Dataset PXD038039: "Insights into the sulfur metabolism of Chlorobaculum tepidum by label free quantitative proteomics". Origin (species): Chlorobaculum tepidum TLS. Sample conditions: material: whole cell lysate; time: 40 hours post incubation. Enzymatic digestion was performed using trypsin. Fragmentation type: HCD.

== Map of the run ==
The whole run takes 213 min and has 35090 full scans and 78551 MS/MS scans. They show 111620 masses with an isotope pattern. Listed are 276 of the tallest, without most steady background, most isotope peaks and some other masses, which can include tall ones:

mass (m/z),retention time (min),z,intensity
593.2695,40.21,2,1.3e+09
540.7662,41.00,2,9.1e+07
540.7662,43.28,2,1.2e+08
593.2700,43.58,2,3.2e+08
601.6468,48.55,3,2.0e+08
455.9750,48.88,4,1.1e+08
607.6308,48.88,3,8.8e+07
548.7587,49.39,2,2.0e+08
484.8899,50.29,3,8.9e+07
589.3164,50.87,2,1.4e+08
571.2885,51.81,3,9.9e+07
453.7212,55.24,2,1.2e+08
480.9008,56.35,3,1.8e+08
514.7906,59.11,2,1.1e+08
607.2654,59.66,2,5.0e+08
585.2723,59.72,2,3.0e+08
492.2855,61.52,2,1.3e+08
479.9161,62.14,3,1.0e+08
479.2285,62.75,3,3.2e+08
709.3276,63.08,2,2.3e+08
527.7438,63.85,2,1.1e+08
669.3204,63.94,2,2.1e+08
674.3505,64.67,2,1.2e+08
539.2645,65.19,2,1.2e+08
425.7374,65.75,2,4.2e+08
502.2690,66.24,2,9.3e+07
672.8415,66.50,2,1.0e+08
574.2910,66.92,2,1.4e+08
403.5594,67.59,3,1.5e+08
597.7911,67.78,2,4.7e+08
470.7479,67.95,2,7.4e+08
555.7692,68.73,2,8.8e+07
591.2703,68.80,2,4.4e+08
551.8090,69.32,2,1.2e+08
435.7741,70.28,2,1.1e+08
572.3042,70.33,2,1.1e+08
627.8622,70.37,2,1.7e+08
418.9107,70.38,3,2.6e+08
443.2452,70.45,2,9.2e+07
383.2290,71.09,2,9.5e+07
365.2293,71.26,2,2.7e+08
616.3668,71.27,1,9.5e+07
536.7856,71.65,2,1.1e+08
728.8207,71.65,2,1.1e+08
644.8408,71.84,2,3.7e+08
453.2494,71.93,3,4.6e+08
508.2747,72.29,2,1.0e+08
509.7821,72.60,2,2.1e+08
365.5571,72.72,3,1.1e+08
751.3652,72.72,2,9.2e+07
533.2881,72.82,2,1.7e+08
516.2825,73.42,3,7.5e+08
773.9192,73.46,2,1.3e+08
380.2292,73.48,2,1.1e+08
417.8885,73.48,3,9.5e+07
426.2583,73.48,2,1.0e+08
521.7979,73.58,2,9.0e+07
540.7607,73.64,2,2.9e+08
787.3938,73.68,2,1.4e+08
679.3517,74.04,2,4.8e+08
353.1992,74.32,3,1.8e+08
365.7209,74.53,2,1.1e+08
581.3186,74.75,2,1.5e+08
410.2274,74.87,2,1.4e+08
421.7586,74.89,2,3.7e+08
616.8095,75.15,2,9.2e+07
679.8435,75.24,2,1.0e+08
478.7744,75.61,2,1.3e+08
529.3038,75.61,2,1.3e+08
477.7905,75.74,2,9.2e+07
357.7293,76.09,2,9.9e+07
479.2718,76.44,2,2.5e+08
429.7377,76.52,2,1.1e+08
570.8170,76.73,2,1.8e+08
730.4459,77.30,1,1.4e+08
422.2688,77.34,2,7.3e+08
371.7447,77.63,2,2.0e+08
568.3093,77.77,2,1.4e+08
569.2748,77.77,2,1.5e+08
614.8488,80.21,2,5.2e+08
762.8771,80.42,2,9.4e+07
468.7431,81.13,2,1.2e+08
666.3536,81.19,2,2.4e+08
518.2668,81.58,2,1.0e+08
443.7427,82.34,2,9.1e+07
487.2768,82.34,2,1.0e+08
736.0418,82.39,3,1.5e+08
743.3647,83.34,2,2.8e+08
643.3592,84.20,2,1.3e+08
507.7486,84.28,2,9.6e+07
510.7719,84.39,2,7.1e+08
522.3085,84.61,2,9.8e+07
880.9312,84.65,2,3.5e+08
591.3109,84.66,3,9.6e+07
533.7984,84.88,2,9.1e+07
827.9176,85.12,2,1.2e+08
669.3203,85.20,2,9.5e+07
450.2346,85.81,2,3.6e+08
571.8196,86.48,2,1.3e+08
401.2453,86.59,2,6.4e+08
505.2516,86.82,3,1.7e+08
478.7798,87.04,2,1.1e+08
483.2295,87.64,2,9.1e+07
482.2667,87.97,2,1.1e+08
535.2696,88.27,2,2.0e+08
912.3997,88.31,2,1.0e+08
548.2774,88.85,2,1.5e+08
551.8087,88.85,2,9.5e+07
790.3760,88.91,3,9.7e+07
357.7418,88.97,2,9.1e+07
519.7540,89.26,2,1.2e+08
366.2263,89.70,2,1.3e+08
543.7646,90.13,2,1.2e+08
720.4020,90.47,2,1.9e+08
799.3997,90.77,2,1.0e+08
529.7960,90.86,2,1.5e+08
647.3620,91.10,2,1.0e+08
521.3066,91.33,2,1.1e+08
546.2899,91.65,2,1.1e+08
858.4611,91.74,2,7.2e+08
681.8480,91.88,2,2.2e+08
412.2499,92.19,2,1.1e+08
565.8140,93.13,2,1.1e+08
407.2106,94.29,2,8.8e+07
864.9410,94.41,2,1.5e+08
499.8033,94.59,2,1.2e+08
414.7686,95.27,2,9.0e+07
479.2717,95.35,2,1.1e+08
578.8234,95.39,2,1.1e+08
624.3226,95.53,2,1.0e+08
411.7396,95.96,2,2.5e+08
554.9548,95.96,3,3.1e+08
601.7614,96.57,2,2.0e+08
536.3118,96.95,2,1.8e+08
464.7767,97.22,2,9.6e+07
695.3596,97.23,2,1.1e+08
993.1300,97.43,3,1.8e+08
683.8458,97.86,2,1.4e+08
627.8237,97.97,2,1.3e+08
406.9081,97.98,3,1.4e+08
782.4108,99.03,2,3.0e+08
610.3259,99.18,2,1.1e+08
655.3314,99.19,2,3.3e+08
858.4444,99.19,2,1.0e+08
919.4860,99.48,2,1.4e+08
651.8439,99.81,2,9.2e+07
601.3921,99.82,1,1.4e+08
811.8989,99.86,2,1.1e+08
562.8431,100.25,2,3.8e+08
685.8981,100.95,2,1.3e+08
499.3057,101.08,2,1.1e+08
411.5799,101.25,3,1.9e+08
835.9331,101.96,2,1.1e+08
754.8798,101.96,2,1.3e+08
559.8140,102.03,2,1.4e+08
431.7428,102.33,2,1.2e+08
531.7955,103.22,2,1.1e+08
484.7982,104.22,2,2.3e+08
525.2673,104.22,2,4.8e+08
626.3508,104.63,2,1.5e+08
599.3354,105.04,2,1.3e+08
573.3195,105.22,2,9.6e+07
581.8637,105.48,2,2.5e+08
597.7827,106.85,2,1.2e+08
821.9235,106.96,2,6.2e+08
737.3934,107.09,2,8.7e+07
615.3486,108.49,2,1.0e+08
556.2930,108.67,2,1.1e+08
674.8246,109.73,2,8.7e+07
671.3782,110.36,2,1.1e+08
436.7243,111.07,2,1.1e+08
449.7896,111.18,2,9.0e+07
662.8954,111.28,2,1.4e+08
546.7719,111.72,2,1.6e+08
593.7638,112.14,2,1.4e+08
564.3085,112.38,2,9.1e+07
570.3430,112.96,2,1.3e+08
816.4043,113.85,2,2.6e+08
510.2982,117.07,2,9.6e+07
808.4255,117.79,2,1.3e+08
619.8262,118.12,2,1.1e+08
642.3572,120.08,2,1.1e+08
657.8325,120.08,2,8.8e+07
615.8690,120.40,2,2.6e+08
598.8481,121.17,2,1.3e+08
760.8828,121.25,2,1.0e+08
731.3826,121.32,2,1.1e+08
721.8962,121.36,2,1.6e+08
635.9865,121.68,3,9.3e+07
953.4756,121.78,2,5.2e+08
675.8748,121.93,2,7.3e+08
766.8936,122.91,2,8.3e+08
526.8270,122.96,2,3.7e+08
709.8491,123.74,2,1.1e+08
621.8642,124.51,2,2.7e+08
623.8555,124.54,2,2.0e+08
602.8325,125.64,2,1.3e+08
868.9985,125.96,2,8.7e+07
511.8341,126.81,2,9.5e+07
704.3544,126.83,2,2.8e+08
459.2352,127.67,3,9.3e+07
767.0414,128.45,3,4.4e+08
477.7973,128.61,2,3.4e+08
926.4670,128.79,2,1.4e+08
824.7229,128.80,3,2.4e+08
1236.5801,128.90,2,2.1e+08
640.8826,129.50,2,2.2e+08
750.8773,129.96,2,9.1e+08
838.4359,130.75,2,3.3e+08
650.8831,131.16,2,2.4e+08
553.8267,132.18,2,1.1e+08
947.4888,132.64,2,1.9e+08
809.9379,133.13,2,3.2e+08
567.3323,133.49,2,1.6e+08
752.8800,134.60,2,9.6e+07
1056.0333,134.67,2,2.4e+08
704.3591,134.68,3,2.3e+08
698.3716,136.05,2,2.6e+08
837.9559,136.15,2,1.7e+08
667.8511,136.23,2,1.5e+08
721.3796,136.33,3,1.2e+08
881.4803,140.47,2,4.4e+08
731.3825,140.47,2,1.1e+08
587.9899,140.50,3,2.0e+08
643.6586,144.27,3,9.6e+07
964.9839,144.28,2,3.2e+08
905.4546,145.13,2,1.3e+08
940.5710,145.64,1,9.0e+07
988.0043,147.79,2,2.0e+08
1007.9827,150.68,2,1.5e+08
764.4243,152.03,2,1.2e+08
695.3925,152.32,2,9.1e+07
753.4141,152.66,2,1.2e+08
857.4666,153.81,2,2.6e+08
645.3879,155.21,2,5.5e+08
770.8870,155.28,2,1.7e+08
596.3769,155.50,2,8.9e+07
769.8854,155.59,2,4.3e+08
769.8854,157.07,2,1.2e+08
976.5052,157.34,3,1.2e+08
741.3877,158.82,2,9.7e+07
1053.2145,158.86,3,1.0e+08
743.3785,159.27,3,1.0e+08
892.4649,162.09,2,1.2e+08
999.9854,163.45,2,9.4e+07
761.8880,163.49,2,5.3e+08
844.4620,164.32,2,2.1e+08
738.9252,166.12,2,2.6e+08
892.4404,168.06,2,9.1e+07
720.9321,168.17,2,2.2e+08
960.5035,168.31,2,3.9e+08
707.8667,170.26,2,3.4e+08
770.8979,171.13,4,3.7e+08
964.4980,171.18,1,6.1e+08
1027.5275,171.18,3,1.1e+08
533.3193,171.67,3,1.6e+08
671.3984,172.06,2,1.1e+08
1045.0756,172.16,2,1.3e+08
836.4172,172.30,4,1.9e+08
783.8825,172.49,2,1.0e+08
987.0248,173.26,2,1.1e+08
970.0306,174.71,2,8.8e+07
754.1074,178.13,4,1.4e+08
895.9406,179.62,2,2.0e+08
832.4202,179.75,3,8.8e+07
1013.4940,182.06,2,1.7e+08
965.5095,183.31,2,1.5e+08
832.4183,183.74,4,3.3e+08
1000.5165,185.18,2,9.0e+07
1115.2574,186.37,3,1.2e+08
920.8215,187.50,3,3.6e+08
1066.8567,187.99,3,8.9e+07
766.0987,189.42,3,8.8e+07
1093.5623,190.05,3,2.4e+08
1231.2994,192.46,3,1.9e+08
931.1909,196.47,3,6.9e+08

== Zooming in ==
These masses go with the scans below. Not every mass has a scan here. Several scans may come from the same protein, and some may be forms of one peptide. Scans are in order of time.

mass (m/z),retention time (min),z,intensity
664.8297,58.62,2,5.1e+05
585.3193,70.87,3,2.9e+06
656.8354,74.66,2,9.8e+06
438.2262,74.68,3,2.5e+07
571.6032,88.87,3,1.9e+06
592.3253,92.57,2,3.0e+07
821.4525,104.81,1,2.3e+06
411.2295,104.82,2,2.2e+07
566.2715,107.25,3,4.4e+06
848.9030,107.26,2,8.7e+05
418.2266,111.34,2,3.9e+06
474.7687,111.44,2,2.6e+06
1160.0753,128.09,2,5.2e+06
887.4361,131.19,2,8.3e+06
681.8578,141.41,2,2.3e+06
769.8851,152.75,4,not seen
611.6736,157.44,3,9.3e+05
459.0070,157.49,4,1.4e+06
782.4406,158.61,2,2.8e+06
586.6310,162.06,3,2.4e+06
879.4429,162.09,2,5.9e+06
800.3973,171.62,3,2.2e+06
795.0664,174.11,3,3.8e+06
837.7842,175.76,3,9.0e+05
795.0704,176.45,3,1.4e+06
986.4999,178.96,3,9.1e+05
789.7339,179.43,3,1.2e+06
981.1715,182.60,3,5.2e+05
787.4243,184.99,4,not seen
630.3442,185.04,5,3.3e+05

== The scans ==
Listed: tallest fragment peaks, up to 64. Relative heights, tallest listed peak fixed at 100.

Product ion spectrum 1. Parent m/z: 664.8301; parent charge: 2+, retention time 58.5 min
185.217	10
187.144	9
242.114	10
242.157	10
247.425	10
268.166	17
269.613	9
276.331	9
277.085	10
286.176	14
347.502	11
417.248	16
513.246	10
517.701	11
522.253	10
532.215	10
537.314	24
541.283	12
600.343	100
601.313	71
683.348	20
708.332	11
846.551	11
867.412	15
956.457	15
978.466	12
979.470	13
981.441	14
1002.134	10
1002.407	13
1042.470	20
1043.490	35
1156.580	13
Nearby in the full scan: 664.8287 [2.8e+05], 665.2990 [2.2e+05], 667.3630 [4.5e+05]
Identified fragments:
- 417.25: y5
- 683.35: y7 +HE
- 956.46: y9 +AW[Oxidation]
- 1043.49: y10 +S
- 522.25: y10++
- 1156.58: y11 +L
- 286.18: b3 +TAL
- 867.41: y8-H2O
- 513.25: y10-H2O++
- 268.17: b3-H2O
Interpretation: TALSAW[Oxidation]HEAAGAK [low, 40%]
From: Aminomethyltransferase (gcvT, Q8KBJ9), if the peptide is right

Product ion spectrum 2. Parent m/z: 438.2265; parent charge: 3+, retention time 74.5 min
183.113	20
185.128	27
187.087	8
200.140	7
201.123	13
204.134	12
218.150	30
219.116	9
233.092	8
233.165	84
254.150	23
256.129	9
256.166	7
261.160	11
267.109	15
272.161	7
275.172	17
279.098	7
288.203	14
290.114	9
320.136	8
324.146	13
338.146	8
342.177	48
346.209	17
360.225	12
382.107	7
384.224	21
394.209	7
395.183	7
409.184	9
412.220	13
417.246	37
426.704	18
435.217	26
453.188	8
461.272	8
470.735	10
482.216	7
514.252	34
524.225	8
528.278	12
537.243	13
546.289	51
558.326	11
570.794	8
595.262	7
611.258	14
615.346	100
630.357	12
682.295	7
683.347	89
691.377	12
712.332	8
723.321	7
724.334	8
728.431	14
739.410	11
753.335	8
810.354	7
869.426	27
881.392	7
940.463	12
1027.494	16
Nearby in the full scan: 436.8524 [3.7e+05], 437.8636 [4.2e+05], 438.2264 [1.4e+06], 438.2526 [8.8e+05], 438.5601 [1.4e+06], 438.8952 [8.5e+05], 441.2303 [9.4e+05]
Identified fragments:
- 218.15: y2 +AK
- 275.17: y3 +G
- 346.21: y4 +A
- 417.25: y5 +A
- 546.29: y6 +E
- 683.35: y7 +H
- 342.18: y7++
- 869.43: y8 +W
- 435.22: y8++
- 940.46: y9 +A
- 470.74: y9++
- 1027.49: y10 +S
- 514.25: y10++
- 570.79: y11++ +L
- 200.14: y2-H2O
- 201.12: y2-NH3
- 528.28: y6-H2O
- 426.70: y8-NH3++
- 185.13: AL internal
- 254.15: ALS-H2O internal
- 267.11: HE internal
- 272.16: ALS internal
- 320.14: HEA-H2O internal
- 324.15: WH internal
- 338.15: HEA internal
- 395.18: AWH internal
- 409.18: HEAA internal
- 453.19: WHE internal
- 482.22: SAWH internal
- 524.23: AWHE internal
Interpretation: TALSAWHEAAGAK [high, 99%]
From: Aminomethyltransferase (gcvT, Q8KBJ9)

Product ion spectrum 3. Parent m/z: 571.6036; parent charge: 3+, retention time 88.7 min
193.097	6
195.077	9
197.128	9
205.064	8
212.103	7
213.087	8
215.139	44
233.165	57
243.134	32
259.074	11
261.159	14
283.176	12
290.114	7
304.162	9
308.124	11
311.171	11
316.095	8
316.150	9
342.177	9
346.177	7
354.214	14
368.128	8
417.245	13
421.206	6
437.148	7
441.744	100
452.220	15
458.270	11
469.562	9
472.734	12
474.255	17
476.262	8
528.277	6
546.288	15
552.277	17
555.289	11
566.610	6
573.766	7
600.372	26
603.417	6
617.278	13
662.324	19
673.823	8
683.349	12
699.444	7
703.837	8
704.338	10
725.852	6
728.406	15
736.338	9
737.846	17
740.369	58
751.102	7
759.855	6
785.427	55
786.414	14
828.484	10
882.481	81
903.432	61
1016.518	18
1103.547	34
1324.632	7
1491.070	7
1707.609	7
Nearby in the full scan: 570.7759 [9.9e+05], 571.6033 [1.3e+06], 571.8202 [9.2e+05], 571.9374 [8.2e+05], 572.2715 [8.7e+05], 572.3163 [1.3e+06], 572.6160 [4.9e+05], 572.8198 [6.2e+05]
Identified fragments:
- 304.16: y2 +ER
- 417.25: y3 +I
- 546.29: y4 +E
- 683.35: y5 +H
- 342.18: y5++
- 740.37: y6 +G
- 903.43: y7 +Y
- 452.22: y7++
- 1016.52: y8 +L
- 1103.55: y9 +S
- 552.28: y9++
- 662.32: y11++ +GY
- 243.13: b2 +LE
- 528.28: y4-H2O
- 215.14: a2
- 290.11: GYS-H2O internal
- 308.12: GYS internal
- 368.13: M[Oxidation]GY internal
- 421.21: GYSL internal
Interpretation: LEM[Oxidation]GYSLYGHEIER [high, 99%]
From: Aminomethyltransferase (gcvT, Q8KBJ9)
Another precursor seems to contribute: FIPGGVNSPVR [z=2] - b2 261.16, y4 458.27, y7 728.41, y8 785.43, y9 882.48

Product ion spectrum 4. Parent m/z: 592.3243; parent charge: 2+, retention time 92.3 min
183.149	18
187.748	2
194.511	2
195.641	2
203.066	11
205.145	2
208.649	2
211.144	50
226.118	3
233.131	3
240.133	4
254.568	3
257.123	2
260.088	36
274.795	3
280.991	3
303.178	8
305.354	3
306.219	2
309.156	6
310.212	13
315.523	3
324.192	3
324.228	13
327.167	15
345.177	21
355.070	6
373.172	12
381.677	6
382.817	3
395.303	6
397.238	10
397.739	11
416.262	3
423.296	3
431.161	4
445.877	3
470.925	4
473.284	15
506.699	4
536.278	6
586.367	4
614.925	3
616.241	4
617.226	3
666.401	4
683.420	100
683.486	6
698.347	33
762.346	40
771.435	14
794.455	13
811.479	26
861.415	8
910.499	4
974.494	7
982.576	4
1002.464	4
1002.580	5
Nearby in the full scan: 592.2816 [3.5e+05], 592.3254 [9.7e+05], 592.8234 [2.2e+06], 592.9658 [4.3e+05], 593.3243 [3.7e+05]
Identified fragments:
- 303.18: y3 +GAR
- 416.26: y4 +L
- 473.28: y5 +G
- 586.37: y6 +I
- 683.42: y7 +P
- 811.48: y8 +Q
- 203.07: b2 +SD
- 260.09: b3 +G
- 373.17: b4 +I
- 794.46: y8-NH3
- 345.18: a4
Interpretation: SDGIQPIGLGAR [high, 99%]
From: Aminomethyltransferase (gcvT, Q8KBJ9)
Another precursor seems to contribute: LPLVPM[Oxidation]ADANK [z=2] - b2 211.14, b3 324.23, b4 423.30, y7 762.35, y8 861.42, y9 974.49

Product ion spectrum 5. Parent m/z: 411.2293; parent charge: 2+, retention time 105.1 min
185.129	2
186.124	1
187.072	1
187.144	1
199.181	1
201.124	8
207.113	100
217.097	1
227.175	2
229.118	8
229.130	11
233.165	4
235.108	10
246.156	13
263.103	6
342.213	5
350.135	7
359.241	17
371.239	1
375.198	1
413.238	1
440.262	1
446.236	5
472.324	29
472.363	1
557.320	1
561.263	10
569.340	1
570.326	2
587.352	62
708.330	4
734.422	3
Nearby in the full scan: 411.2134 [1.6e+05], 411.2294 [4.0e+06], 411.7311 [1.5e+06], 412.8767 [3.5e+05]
Identified fragments:
- 246.16: y2 +AR
- 359.24: y3 +L
- 472.32: y4 +I
- 587.35: y5 +D
- 734.42: y6 +F
- 235.11: b2 +SF
- 350.14: b3 +D
- 229.13: y2-NH3
- 342.21: y3-NH3
- 569.34: y5-H2O
- 570.33: y5-NH3
- 217.10: b2-H2O
- 207.11: a2
- 185.13: LA internal
- 199.18: IL-CO internal
- 201.12: DI-CO internal
- 227.18: IL internal
- 229.12: DI internal
- 263.10: FD internal
- 413.24: DILA internal
Interpretation: SFDILAR [high, 99%]
From: Aminomethyltransferase (gcvT, Q8KBJ9)

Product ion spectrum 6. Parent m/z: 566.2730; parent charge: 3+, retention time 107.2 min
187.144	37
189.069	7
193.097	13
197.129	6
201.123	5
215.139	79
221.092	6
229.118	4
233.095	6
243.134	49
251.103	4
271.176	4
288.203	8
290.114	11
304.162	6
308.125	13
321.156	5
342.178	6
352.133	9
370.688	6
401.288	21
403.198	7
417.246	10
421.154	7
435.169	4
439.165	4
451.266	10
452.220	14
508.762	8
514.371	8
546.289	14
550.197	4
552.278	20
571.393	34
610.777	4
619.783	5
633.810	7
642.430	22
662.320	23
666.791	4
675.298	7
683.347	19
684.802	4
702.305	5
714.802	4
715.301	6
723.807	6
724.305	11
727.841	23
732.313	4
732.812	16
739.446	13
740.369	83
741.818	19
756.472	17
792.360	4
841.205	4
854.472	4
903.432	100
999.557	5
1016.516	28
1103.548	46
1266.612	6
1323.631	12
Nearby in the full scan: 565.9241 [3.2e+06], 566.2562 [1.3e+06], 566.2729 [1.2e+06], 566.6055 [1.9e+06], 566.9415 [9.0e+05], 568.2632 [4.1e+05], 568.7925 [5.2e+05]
Against scan 3, this peptide measures about 15.99 Da lighter. The peaks in common include scan 3's y5++, y6, y7, y7++, y8, y9, y9++ and y11++.
Identified fragments:
- 304.16: y2 +ER
- 417.25: y3 +I
- 546.29: y4 +E
- 683.35: y5 +H
- 342.18: y5++
- 740.37: y6 +G
- 370.69: y6++
- 903.43: y7 +Y
- 452.22: y7++
- 1016.52: y8 +L
- 508.76: y8++
- 1103.55: y9 +S
- 552.28: y9++
- 1266.61: y10 +Y
- 633.81: y10++
- 1323.63: y11 +G
- 662.32: y11++
- 727.84: y12++ +M
- 792.36: y13++ +E
- 243.13: b2 +LE
- 215.14: a2
- 189.07: MG internal
- 193.10: GY-CO internal
- 201.12: SL internal
- 221.09: GY internal
- 251.10: YS internal
- 290.11: GYS-H2O internal
- 308.13: GYS internal
- 352.13: MGY internal
- 439.17: MGYS internal
Interpretation: LEMGYSLYGHEIER [high, 99%]
From: Aminomethyltransferase (gcvT, Q8KBJ9)

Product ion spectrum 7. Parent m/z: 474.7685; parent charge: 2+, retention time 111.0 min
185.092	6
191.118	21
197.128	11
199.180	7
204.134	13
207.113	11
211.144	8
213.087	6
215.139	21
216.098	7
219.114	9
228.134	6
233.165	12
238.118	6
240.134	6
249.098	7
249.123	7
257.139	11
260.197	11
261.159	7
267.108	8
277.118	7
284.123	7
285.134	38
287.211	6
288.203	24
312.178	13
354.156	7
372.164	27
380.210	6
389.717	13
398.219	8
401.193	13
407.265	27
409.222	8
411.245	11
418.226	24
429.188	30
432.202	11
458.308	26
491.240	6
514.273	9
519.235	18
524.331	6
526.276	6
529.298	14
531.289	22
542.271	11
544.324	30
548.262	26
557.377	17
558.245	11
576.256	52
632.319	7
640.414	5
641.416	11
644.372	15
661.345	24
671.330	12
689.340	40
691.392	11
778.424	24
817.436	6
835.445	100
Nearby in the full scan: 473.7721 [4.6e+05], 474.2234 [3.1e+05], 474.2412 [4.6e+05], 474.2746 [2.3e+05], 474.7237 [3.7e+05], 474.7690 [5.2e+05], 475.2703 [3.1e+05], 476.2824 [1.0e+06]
Identified fragments:
- 260.20: y2 +IK
- 407.27: y3 +F
- 544.32: y4 +H
- 691.39: y5 +F
- 778.42: y6 +S
- 389.72: y6++
- 835.45: y7 +G
- 418.23: y7++
- 542.27: b5
- 689.34: b6 +F
- 817.44: y7-H2O
- 409.22: y7-H2O++
- 240.13: b3-H2O
- 671.33: b6-H2O
- 514.27: a5
- 661.35: a6
- 354.16: SFH-H2O internal
- 372.16: SFH internal
- 398.22: HFI internal
- 429.19: GSFH internal
- 432.20: FHF internal
- 519.24: SFHF internal
Interpretation: LGSFHFIK [high, 99%]
From: Aminomethyltransferase (gcvT, Q8KBJ9)

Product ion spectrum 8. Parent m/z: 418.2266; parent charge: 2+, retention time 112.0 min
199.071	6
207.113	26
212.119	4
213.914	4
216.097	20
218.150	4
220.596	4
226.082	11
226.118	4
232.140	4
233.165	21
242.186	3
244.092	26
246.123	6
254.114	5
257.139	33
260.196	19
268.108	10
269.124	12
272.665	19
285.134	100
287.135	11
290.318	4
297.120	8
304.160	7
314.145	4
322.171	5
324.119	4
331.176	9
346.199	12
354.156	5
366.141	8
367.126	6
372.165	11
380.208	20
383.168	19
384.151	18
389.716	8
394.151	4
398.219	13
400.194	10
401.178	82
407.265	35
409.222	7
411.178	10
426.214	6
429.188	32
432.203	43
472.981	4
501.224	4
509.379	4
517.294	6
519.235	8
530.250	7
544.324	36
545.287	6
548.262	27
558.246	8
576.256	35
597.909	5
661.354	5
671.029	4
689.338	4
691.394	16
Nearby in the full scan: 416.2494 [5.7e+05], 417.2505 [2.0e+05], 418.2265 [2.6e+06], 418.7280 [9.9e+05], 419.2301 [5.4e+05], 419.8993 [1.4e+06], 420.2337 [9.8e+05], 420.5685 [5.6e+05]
Relative to scan 7, the neutral mass is about 113.08 Da lighter. Recurring here: that scan's y2, y3, y4, y5 and y6++. Shifted by that mass: scan 7's b5 to 429.19 (b4 here), b6 to 576.26 (b5 here).
Identified fragments:
- 260.20: y2 +IK
- 407.27: y3 +F
- 544.32: y4 +H
- 272.67: y4++
- 691.39: y5 +F
- 346.20: y5++
- 389.72: y6++ +S
- 429.19: b4
- 576.26: b5 +F
- 689.34: b6 +I
- 242.19: y2-H2O
- 411.18: b4-H2O
- 558.25: b5-H2O
- 548.26: a5
- 409.22: precursor-H2O++
- 354.16: SFH-H2O internal
- 372.17: SFH internal
- 398.22: HFI internal
- 432.20: FHF internal
- 519.24: SFHF internal
- 545.29: FHFI internal
Interpretation: GSFHFIK [high, 99%]
From: Aminomethyltransferase (gcvT, Q8KBJ9)

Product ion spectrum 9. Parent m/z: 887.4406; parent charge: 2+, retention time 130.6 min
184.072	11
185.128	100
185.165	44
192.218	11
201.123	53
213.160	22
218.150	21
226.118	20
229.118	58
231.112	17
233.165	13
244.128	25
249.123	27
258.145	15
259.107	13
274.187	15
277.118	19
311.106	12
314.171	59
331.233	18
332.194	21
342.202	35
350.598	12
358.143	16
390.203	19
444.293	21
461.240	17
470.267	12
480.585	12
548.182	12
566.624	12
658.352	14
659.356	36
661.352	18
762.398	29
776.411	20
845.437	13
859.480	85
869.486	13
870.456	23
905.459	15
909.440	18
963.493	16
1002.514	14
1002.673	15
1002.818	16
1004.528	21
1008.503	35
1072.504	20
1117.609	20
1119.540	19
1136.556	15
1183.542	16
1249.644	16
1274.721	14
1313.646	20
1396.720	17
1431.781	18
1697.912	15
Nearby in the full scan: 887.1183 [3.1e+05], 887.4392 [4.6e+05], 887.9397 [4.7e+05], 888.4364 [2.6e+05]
Identified fragments:
- 218.15: y2 +AK
- 331.23: y3 +L
- 661.35: y6 +TND
- 762.40: y7 +T
- 909.44: y8 +M[Oxidation]
- 1072.50: y9 +Y
- 1313.65: y11 +LQ
- 185.13: b2 +AL
- 314.17: b3 +E
- 461.24: b4 +F
- 201.12: y2-NH3
- 845.44: y8-CH4SO
- 1008.50: y9-CH4SO
- 1136.56: y10-CH4SO
- 1183.54: y10-NH3
- 1249.64: y11-CH4SO
- 1396.72: y12-CH4SO
- 390.20: LEF internal
Interpretation: ALEFLQYM[Oxidation]TTNDLAK [high, 99%]
From: Aminomethyltransferase (gcvT, Q8KBJ9)

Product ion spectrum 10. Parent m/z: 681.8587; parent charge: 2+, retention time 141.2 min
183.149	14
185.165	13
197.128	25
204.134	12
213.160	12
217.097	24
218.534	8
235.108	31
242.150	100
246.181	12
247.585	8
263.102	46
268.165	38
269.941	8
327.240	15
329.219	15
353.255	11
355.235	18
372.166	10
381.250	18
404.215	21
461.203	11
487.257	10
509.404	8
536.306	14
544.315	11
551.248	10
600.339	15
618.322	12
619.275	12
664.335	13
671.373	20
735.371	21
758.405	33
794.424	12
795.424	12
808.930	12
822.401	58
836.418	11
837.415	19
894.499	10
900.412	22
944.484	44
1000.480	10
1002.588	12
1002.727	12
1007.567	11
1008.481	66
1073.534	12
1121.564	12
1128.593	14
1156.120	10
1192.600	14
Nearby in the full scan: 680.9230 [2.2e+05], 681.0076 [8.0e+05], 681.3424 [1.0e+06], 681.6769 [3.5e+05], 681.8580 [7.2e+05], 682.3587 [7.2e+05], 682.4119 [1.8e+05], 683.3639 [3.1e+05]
Identified fragments:
- 204.13: y2 +GK
- 404.22: y4 +EA
- 551.25: y5 +M[Oxidation]
- 664.34: y6 +L
- 735.37: y7 +A
- 822.40: y8 +S
- 1008.48: y9 +W
- 1121.56: y10 +L
- 1192.60: y11 +A
- 242.15: b3 +AVA
- 355.24: b4 +L
- 600.34: y6-CH4SO
- 671.37: y7-CH4SO
- 758.41: y8-CH4SO
- 944.48: y9-CH4SO
- 327.24: a4
- 461.20: ALM[Oxidation]E internal
Interpretation: AVALWSALM[Oxidation]EAGK [high, 99%]
From: Aminomethyltransferase (gcvT, Q8KBJ9)

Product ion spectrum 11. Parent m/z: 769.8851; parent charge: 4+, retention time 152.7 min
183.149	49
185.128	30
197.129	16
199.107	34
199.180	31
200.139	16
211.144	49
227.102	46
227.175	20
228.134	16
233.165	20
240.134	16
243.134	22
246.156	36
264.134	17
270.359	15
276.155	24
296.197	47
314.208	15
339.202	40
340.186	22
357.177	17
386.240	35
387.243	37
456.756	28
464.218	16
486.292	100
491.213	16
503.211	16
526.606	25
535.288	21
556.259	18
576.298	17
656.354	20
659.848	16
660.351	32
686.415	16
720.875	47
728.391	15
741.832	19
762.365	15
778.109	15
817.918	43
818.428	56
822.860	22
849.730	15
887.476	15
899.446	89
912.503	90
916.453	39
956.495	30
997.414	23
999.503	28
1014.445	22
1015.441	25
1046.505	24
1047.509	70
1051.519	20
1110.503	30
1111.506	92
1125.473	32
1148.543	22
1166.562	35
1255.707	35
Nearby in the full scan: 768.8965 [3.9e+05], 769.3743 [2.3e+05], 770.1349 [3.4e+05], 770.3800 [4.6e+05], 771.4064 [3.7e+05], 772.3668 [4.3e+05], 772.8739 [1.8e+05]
Identified fragments:
- 246.16: y2 +AR
- 535.29: y9++
- 656.35: y11++ +IE
- 720.88: y12++ +E
- 526.61: y13+++ +H
- 817.92: y14++ +G
- 899.45: y15++ +Y
- 999.50: y17++ +SL
- 728.39: b6
- 916.45: b8 +MG
- 1166.56: b10 +YS
- 1148.54: b10-H2O
- 340.19: PLE internal
Interpretation: DTLRLEMGYSLYGHEIERDVNPLEAR [fairly high, 90%]
From: Aminomethyltransferase (gcvT, Q8KBJ9)

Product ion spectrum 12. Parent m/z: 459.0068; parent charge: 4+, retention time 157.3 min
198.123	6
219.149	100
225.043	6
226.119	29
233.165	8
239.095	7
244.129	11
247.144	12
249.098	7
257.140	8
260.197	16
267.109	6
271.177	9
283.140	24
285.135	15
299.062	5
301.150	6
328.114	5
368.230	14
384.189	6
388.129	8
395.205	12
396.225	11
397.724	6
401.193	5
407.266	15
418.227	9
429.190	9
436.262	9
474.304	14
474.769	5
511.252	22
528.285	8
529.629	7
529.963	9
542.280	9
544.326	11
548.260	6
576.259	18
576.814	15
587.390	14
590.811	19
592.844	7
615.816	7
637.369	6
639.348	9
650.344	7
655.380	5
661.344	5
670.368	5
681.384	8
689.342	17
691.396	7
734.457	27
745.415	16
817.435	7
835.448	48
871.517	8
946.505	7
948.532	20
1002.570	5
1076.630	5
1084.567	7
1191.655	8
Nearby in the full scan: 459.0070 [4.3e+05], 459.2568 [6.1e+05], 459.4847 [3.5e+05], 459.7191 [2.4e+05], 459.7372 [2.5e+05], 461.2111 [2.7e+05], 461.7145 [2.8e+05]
Relative to scan 7, this peptide measures about 884.48 Da heavier. Shared peaks include that scan's y2, y3, y4, y5, y7 and y7++.
Identified fragments:
- 260.20: y2 +IK
- 407.27: y3 +F
- 544.33: y4 +H
- 691.40: y5 +F
- 835.45: y7 +GS
- 418.23: y7++
- 948.53: y8 +L
- 474.77: y8++
- 1076.63: y9 +K
- 1191.66: y10 +D
- 681.38: y12++ +GI
- 745.42: y14++ +GA
- 529.63: y15+++ +P
- 247.14: b2 +VF
- 817.44: y7-H2O
- 219.15: a2
- 226.12: PGA internal
- 283.14: PGAG internal
- 396.23: PGAGI internal
- 429.19: GSFH internal
- 511.25: PGAGID internal
- 529.96: y15+++ 13C
Interpretation: VFPGAGIDKLGSFHFIK [high, 99%]
From: Aminomethyltransferase (gcvT, Q8KBJ9)
Another precursor seems to contribute: KGDM[Oxidation]DSALEHFISVLR [z=4] - b3 301.15, y4 474.30, y5 587.39, y6 734.46, y7 871.52

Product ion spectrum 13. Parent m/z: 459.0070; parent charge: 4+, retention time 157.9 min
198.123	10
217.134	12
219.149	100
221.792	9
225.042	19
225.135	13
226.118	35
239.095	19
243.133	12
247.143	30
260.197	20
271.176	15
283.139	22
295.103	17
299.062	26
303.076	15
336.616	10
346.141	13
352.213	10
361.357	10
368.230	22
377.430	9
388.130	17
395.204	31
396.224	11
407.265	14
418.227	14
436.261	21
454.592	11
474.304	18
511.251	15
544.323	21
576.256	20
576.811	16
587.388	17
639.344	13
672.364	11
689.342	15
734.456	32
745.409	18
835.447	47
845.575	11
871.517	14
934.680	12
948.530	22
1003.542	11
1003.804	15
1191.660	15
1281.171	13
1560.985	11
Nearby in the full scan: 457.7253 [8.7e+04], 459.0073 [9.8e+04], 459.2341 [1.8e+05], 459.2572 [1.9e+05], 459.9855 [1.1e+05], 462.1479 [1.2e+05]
Same precursor as scan 12. Shared peaks include scan 12's y2, y3, y4, y7, y7++, y8, y10 and y14++.
Identified fragments:
- 260.20: y2 +IK
- 407.27: y3 +F
- 544.32: y4 +H
- 835.45: y7 +GSF
- 418.23: y7++
- 948.53: y8 +L
- 1191.66: y10 +DK
- 454.59: y12+++ +GI
- 745.41: y14++ +GA
- 247.14: b2 +VF
- 219.15: a2
- 226.12: PGA internal
- 283.14: PGAG internal
- 396.22: PGAGI internal
- 511.25: PGAGID internal
Interpretation: VFPGAGIDKLGSFHFIK [high, 99%]
From: Aminomethyltransferase (gcvT, Q8KBJ9)
Another precursor seems to contribute: KGDM[Oxidation]DSALEHFISVLR [z=4] - y4 474.30, y5 587.39, y6 734.46, y7 871.52

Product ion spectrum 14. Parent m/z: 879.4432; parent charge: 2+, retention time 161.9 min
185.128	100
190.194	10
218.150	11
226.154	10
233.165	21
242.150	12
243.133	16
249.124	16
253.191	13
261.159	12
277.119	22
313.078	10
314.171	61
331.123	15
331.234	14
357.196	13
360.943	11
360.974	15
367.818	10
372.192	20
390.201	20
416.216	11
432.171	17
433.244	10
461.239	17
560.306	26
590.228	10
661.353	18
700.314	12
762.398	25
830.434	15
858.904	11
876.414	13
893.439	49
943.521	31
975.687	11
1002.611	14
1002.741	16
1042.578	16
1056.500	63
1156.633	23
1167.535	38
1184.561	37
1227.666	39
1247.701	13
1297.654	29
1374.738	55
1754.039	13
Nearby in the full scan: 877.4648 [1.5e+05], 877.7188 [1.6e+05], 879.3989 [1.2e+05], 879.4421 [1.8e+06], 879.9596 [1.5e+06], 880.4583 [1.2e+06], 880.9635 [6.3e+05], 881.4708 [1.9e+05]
Against scan 9, the neutral mass is about 15.99 Da lighter. Shared peaks include scan 9's b2, b3, b4, y2, y3, y6 and y7. Shifted by that mass: scan 9's y8 to 893.44, y9 to 1056.50, y11 to 1297.65.
Identified fragments:
- 218.15: y2 +AK
- 331.23: y3 +L
- 560.31: y5 +ND
- 661.35: y6 +T
- 762.40: y7 +T
- 893.44: y8 +M
- 1056.50: y9 +Y
- 1184.56: y10 +Q
- 1297.65: y11 +L
- 185.13: b2 +AL
- 314.17: b3 +E
- 461.24: b4 +F
- 876.41: y8-NH3
- 1167.54: y10-NH3
- 433.24: a4
- 233.17: FL-CO internal
- 242.15: LQ internal
- 243.13: LE internal
- 249.12: EF-CO internal
- 261.16: FL internal
- 277.12: EF internal
- 331.12: TND internal
- 372.19: LEF-H2O internal
- 390.20: LEF internal
- 432.17: TTND internal
Interpretation: ALEFLQYMTTNDLAK [high, 99%]
From: Aminomethyltransferase (gcvT, Q8KBJ9)
Another precursor seems to contribute: MGPVFANVILADEINR [z=2] - y7 830.43, y8 943.52, b10 1042.58, y10 1156.63, y11 1227.67, y12 1374.74

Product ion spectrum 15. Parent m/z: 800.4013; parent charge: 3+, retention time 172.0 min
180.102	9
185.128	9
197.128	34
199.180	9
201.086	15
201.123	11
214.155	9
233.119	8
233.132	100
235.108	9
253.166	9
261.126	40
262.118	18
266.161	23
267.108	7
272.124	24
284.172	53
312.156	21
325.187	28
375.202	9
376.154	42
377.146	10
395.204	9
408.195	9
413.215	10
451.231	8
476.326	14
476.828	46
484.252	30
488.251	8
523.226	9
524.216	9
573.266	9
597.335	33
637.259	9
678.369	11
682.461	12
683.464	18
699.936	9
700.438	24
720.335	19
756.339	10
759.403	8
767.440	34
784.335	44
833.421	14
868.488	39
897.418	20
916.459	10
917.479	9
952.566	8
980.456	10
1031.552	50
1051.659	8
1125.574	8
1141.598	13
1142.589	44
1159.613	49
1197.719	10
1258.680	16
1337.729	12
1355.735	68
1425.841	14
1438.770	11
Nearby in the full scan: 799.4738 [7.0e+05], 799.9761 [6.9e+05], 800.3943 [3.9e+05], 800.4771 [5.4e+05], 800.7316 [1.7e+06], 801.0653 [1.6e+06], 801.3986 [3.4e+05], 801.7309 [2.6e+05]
Identified fragments:
- 284.17: y2 +HK
- 413.22: y3 +E
- 484.25: y4 +A
- 597.34: y5 +I
- 767.44: y7 +GI
- 868.49: y8 +T
- 1031.55: y9 +Y
- 1159.61: y10 +Q
- 1258.68: y11 +V
- 1355.74: y12 +P
- 678.37: y12++
- 261.13: b2 +M[Oxidation]I
- 376.15: b3 +D
- 523.23: b4 +F
- 637.26: b6 +GG
- 784.34: b7 +F
- 897.42: b8 +L
- 266.16: y2-H2O
- 395.20: y3-H2O
- 1141.60: y10-H2O
- 1142.59: y10-NH3
- 1337.73: y12-H2O
- 1438.77: y13-CH4SO
- 197.13: b2-CH4SO
- 312.16: b3-CH4SO
- 573.27: b6-CH4SO
- 720.34: b7-CH4SO
- 833.42: b8-CH4SO
- 980.46: b9-CH4SO
- 233.13: a2
- 756.34: a7
- 185.13: IA internal
- 201.09: AE internal
- 262.12: FGG internal
- 267.11: EH internal
- 325.19: PVQ internal
- 375.20: GGFL internal
- 377.15: DFGG internal
- 408.20: FLM[Oxidation] internal
- 451.23: IAEH internal
- 488.25: PVQY internal
Interpretation: M[Oxidation]IDFGGFLM[Oxidation]PVQYTGIIAEHK [high, 99%]
From: Aminomethyltransferase (gcvT, Q8KBJ9)

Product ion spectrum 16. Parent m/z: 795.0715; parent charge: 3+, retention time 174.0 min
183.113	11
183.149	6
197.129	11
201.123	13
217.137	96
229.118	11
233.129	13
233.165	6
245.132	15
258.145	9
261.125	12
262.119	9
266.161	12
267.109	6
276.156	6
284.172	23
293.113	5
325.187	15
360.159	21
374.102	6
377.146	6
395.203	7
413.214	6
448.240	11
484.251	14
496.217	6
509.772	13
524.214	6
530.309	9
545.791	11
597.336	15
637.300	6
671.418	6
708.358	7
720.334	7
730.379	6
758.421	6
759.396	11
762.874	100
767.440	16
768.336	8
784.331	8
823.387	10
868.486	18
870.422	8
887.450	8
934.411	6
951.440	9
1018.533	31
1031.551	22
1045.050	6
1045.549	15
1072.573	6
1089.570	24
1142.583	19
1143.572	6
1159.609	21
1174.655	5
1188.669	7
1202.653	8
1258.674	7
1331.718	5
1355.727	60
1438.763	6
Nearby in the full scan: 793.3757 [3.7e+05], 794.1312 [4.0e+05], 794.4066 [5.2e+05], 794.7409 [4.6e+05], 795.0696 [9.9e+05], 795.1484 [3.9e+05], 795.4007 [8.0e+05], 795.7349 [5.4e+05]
Against scan 15, the neutral mass is about 15.99 Da lighter. Recurring here: scan 15's y4, y5, y7, y8, y9, y10, y11 and y12. Shifted by that mass: that scan's b2 to 245.13, b3 to 360.16, b7 to 768.34.
Identified fragments:
- 284.17: y2 +HK
- 413.21: y3 +E
- 484.25: y4 +A
- 597.34: y5 +I
- 767.44: y7 +GI
- 868.49: y8 +T
- 1031.55: y9 +Y
- 1159.61: y10 +Q
- 1258.67: y11 +V
- 1355.73: y12 +P
- 245.13: b2 +MI
- 360.16: b3 +D
- 768.34: b7
- 266.16: y2-H2O
- 395.20: y3-H2O
- 1142.58: y10-NH3
- 1438.76: y13-CH4SO
- 217.14: a2
- 197.13: PV internal
- 201.12: ID-CO internal
- 229.12: ID internal
- 261.13: LM[Oxidation] internal
- 262.12: FGG internal
- 267.11: EH internal
- 325.19: PVQ internal
- 377.15: DFGG internal
Interpretation: MIDFGGFLM[Oxidation]PVQYTGIIAEHK [fairly high, 90%]
From: Aminomethyltransferase (gcvT, Q8KBJ9)

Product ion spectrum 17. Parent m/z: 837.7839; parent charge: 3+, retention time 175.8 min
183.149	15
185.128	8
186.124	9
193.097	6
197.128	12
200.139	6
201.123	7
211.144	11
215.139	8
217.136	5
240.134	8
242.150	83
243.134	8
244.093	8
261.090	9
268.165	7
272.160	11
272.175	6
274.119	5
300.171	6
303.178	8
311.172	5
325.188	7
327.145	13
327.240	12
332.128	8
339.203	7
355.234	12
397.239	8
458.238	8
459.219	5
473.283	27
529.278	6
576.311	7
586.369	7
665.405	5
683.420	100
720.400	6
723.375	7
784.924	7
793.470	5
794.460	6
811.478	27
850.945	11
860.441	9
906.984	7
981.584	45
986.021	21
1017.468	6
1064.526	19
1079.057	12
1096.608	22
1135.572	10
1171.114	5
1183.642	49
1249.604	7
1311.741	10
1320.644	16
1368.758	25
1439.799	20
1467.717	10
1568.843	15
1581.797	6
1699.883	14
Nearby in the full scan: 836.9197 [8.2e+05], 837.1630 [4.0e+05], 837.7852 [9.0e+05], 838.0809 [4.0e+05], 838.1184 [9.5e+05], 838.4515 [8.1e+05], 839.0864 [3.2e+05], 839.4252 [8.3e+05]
Against scan 4, the neutral mass is about 1327.70 Da heavier. Recurring here: that scan's y3, y5, y6, y7 and y8.
Identified fragments:
- 303.18: y3 +GAR
- 473.28: y5 +GL
- 586.37: y6 +I
- 683.42: y7 +P
- 811.48: y8 +Q
- 981.58: y10 +GI
- 1096.61: y11 +D
- 1183.64: y12 +S
- 1311.74: y13 +K
- 1368.76: y14 +G
- 1439.80: y15 +A
- 720.40: y15++
- 1568.84: y16 +E
- 784.92: y16++
- 1699.88: y17 +M
- 906.98: y18++ +L
- 986.02: y20++ +SA
- 1079.06: y21++ +W
- 1171.11: y23++ +AL
- 242.15: b3 +AVA
- 355.23: b4 +L
- 850.95: b17++
- 794.46: b8-H2O
- 327.24: a4
- 183.15: PI-CO internal
- 185.13: AL internal
- 186.12: GK internal
- 211.14: PI internal
- 261.09: ME internal
- 268.17: PIG internal
- 272.16: SAL internal
- 272.18: LW-CO internal
- 274.12: WS internal
- 300.17: LW internal
- 332.13: MEA internal
- 339.20: IQP internal
- 458.24: ALWS internal
Interpretation: AVALWSALMEAGKSDGIQPIGLGAR [high, 99%]
From: Aminomethyltransferase (gcvT, Q8KBJ9)

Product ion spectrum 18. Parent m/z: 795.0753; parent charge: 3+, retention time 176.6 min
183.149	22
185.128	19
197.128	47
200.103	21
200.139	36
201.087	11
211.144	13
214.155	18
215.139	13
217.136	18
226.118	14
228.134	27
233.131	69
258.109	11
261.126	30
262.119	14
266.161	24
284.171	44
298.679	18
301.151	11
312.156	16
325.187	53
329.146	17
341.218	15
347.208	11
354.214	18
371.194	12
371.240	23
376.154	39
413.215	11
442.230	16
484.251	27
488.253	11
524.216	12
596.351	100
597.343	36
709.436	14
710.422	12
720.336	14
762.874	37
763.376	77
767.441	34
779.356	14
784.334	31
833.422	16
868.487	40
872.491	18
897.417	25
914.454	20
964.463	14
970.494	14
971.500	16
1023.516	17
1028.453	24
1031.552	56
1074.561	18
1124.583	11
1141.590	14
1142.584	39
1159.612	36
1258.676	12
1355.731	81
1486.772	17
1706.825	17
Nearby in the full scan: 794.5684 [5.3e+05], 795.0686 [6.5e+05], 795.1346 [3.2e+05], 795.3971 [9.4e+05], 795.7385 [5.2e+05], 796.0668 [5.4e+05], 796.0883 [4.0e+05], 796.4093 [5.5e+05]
Same precursor as scan 16, but 3 min later. A modification may sit on another residue here, which would move the fragments between the two sites. The peaks in common include that scan's y3, y4, y7, y8, y9, y10, y11 and y12.
Identified fragments:
- 284.17: y2 +HK
- 413.22: y3 +E
- 484.25: y4 +A
- 710.42: y6 +II
- 767.44: y7 +G
- 868.49: y8 +T
- 1031.55: y9 +Y
- 1159.61: y10 +Q
- 1258.68: y11 +V
- 1355.73: y12 +P
- 1486.77: y13 +M
- 261.13: b2 +M[Oxidation]I
- 376.15: b3 +D
- 784.33: b7
- 897.42: b8 +L
- 1028.45: b9 +M
- 266.16: y2-H2O
- 1141.59: y10-H2O
- 1142.58: y10-NH3
- 197.13: b2-CH4SO
- 312.16: b3-CH4SO
- 720.34: b7-CH4SO
- 833.42: b8-CH4SO
- 964.46: b9-CH4SO
- 233.13: a2
- 185.13: IA internal
- 200.14: VQ-CO internal
- 201.09: AE internal
- 228.13: VQ internal
- 262.12: FGG internal
- 325.19: PVQ internal
- 488.25: PVQY internal
Interpretation: M[Oxidation]IDFGGFLMPVQYTGIIAEHK [fairly high, 90%]
From: Aminomethyltransferase (gcvT, Q8KBJ9)

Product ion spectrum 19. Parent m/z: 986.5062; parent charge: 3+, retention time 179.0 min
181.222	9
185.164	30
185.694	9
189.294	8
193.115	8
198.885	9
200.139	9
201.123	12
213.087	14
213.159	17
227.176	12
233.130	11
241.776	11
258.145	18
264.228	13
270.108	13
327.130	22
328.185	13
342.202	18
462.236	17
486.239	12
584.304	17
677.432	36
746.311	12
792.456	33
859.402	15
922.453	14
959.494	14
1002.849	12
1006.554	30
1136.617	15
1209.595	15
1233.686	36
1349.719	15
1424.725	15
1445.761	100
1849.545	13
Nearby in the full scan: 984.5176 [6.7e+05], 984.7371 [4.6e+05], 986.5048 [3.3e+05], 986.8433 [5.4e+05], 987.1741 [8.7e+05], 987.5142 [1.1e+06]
Identified fragments:
- 677.43: y5
- 792.46: y6 +D
- 1006.55: y8 +VD
- 1233.69: y11 +GGI
- 1445.76: y13 +PD
- 213.16: b2 +IV
- 328.19: b3 +D
- 584.30: b6 +GQA
- 185.16: a2
- 213.09: PD internal
- 227.18: LI internal
- 270.11: PDG internal
- 327.13: PDGG internal
- 342.20: DLI internal
Interpretation: IVDGQAQYTLM[Oxidation]LYPDGGIVDDLIIYR [fairly high, 90%]
From: Aminomethyltransferase (gcvT, Q8KBJ9)

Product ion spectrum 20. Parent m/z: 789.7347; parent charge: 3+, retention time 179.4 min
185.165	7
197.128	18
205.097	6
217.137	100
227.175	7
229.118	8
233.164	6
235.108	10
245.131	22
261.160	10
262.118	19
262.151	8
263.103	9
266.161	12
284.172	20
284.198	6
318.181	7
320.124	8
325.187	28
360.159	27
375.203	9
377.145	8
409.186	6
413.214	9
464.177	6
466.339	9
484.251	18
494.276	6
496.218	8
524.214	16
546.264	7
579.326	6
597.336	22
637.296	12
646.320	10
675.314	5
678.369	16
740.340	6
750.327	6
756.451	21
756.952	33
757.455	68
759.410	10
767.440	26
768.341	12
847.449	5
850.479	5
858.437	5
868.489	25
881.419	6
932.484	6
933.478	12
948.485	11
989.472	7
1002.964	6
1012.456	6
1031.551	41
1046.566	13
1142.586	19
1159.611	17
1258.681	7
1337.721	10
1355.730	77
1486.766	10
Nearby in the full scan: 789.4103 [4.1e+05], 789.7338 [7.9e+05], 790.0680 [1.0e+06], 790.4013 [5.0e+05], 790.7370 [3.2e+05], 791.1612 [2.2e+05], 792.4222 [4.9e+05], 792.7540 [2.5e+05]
Relative to scan 16, this peptide measures about 16.01 Da lighter. The peaks in common include scan 16's y4, y5, y7, y8, y9, y10, y11 and y12.
Identified fragments:
- 284.17: y2 +HK
- 413.21: y3 +E
- 484.25: y4 +A
- 597.34: y5 +I
- 767.44: y7 +GI
- 868.49: y8 +T
- 1031.55: y9 +Y
- 1159.61: y10 +Q
- 1258.68: y11 +V
- 1355.73: y12 +P
- 678.37: y12++
- 1486.77: y13 +M
- 245.13: b2 +MI
- 360.16: b3 +D
- 768.34: b7
- 881.42: b8 +L
- 1012.46: b9 +M
- 266.16: y2-H2O
- 579.33: y5-H2O
- 850.48: y8-H2O
- 1142.59: y10-NH3
- 1337.72: y12-H2O
- 750.33: b7-H2O
- 217.14: a2
- 740.34: a7
- 197.13: PV internal
- 205.10: FG internal
- 227.18: II internal
- 229.12: ID internal
- 233.16: FL-CO internal
- 235.11: DF-CO internal
- 261.16: FL internal
- 262.12: FGG internal
- 263.10: DF internal
- 284.20: GII internal
- 318.18: GFL internal
- 320.12: DFG internal
- 325.19: PVQ internal
- 375.20: GGFL internal
- 377.15: DFGG internal
- 409.19: FGGF internal
- 646.32: PVQYTG internal
Interpretation: MIDFGGFLMPVQYTGIIAEHK [high, 99%]
From: Aminomethyltransferase (gcvT, Q8KBJ9)

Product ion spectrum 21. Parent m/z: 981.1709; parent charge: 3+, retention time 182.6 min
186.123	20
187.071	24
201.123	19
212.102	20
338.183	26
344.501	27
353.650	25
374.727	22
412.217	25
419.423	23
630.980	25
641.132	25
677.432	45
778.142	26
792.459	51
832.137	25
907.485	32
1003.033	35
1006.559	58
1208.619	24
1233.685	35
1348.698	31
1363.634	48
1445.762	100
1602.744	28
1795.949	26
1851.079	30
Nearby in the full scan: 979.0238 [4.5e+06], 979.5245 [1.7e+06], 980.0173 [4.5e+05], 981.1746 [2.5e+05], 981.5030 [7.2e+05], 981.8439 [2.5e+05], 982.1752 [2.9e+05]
Against scan 19, the neutral mass is about 16.01 Da lighter. Shared peaks include that scan's y5, y6, y8, y11 and y13.
Identified fragments:
- 338.18: y2 +YR
- 677.43: y5 +LII
- 792.46: y6 +D
- 907.49: y7 +D
- 1006.56: y8 +V
- 1233.69: y11 +GGI
- 1348.70: y12 +D
- 1445.76: y13 +P
Interpretation: IVDGQAQYTLMLYPDGGIVDDLIIYR [fairly high, 90%]
From: Aminomethyltransferase (gcvT, Q8KBJ9)

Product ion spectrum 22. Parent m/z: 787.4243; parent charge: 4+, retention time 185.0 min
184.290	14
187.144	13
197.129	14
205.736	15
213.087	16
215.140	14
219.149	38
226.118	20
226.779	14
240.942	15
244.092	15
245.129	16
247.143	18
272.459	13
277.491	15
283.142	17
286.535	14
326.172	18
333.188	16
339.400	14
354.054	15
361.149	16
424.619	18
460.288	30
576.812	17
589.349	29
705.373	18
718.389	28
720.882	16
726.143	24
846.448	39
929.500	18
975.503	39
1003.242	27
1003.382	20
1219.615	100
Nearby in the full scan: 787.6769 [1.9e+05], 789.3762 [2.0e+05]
Identified fragments:
- 589.35: y5
- 718.39: y6 +E
- 846.45: y8 +GA
- 975.50: y9 +E
- 1219.62: y11 +PF
- 929.50: y16++
- 247.14: b2 +VF
- 705.37: b14-NH3++
- 219.15: a2
- 226.12: PGA internal
- 245.13: FP internal
- 283.14: PGAG internal
Interpretation: VFPGAGIDKLGSFHFIKLPFEGAEIMVAR [fairly high, 90%]
From: Aminomethyltransferase (gcvT, Q8KBJ9)

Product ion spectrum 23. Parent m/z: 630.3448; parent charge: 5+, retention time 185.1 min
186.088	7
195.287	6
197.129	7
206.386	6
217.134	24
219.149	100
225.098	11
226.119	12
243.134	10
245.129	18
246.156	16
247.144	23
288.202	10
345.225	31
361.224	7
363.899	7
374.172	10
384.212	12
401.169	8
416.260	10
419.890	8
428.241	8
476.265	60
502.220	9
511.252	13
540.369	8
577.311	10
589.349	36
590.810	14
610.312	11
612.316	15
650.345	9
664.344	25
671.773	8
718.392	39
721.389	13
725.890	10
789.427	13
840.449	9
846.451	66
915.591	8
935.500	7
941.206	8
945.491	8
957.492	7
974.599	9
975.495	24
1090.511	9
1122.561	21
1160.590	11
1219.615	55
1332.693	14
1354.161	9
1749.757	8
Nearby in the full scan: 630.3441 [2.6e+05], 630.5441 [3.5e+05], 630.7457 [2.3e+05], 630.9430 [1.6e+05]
Identified fragments:
- 246.16: y2 +AR
- 345.23: y3 +V
- 476.27: y4 +M
- 589.35: y5 +I
- 718.39: y6 +E
- 789.43: y7 +A
- 846.45: y8 +G
- 975.50: y9 +E
- 1122.56: y10 +F
- 1219.62: y11 +P
- 610.31: y11++
- 1332.69: y12 +L
- 247.14: b2 +VF
- 219.15: a2
- 186.09: GAG internal
- 217.13: FP-CO internal
- 226.12: PGA internal
- 243.13: EI internal
- 245.13: FP internal
- 374.17: PFE internal
- 511.25: PGAGID internal
Interpretation: VFPGAGIDKLGSFHFIKLPFEGAEIMVAR with an M+1 precursor [fairly high, 90%]
From: Aminomethyltransferase (gcvT, Q8KBJ9)

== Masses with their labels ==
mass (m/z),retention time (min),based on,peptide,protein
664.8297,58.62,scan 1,TALSAW[Oxidation]HEAAGAK (only a guess),"gcvT, if the peptide is right"
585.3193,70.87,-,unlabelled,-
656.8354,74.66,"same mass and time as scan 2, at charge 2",TALSAWHEAAGAK,gcvT
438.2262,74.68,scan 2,TALSAWHEAAGAK,gcvT
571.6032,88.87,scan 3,LEM[Oxidation]GYSLYGHEIER,gcvT
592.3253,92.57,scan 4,SDGIQPIGLGAR,gcvT
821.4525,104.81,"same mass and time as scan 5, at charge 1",SFDILAR,gcvT
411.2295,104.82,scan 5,SFDILAR,gcvT
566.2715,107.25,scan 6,LEMGYSLYGHEIER,gcvT
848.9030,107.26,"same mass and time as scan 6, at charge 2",LEMGYSLYGHEIER,gcvT
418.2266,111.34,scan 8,GSFHFIK,gcvT
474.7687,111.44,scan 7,LGSFHFIK,gcvT
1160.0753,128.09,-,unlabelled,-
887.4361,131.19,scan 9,ALEFLQYM[Oxidation]TTNDLAK,gcvT
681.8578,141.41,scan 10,AVALWSALM[Oxidation]EAGK,gcvT
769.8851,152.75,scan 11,DTLRLEMGYSLYGHEIERDVNPLEAR,gcvT
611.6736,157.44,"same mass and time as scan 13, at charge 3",VFPGAGIDKLGSFHFIK,gcvT
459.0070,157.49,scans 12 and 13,VFPGAGIDKLGSFHFIK,gcvT
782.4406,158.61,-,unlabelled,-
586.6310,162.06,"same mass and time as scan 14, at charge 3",ALEFLQYMTTNDLAK,gcvT
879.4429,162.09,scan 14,ALEFLQYMTTNDLAK,gcvT
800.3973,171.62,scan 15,M[Oxidation]IDFGGFLM[Oxidation]PVQYTGIIAEHK,gcvT
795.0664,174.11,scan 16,MIDFGGFLM[Oxidation]PVQYTGIIAEHK,gcvT
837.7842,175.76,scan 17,AVALWSALMEAGKSDGIQPIGLGAR,gcvT
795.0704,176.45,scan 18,M[Oxidation]IDFGGFLMPVQYTGIIAEHK,gcvT
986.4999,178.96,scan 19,IVDGQAQYTLM[Oxidation]LYPDGGIVDDLIIYR,gcvT
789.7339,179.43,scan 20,MIDFGGFLMPVQYTGIIAEHK,gcvT
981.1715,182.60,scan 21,IVDGQAQYTLMLYPDGGIVDDLIIYR,gcvT
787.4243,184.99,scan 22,VFPGAGIDKLGSFHFIKLPFEGAEIMVAR,gcvT
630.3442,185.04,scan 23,VFPGAGIDKLGSFHFIKLPFEGAEIMVAR with an M+1 precursor,gcvT

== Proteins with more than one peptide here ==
- Scans 2, 3, 4, 5, 6, 7, 8, 9, 10, 11, 12, 13, 14, 15, 16, 17, 18, 19, 20, 21, 22 and 23: 14 peptides of Aminomethyltransferase (gcvT, Q8KBJ9). These scans cover residues 4-37, 61-101, 152-187 and 205-255 of its 365 residues. Scan 1 may belong here too.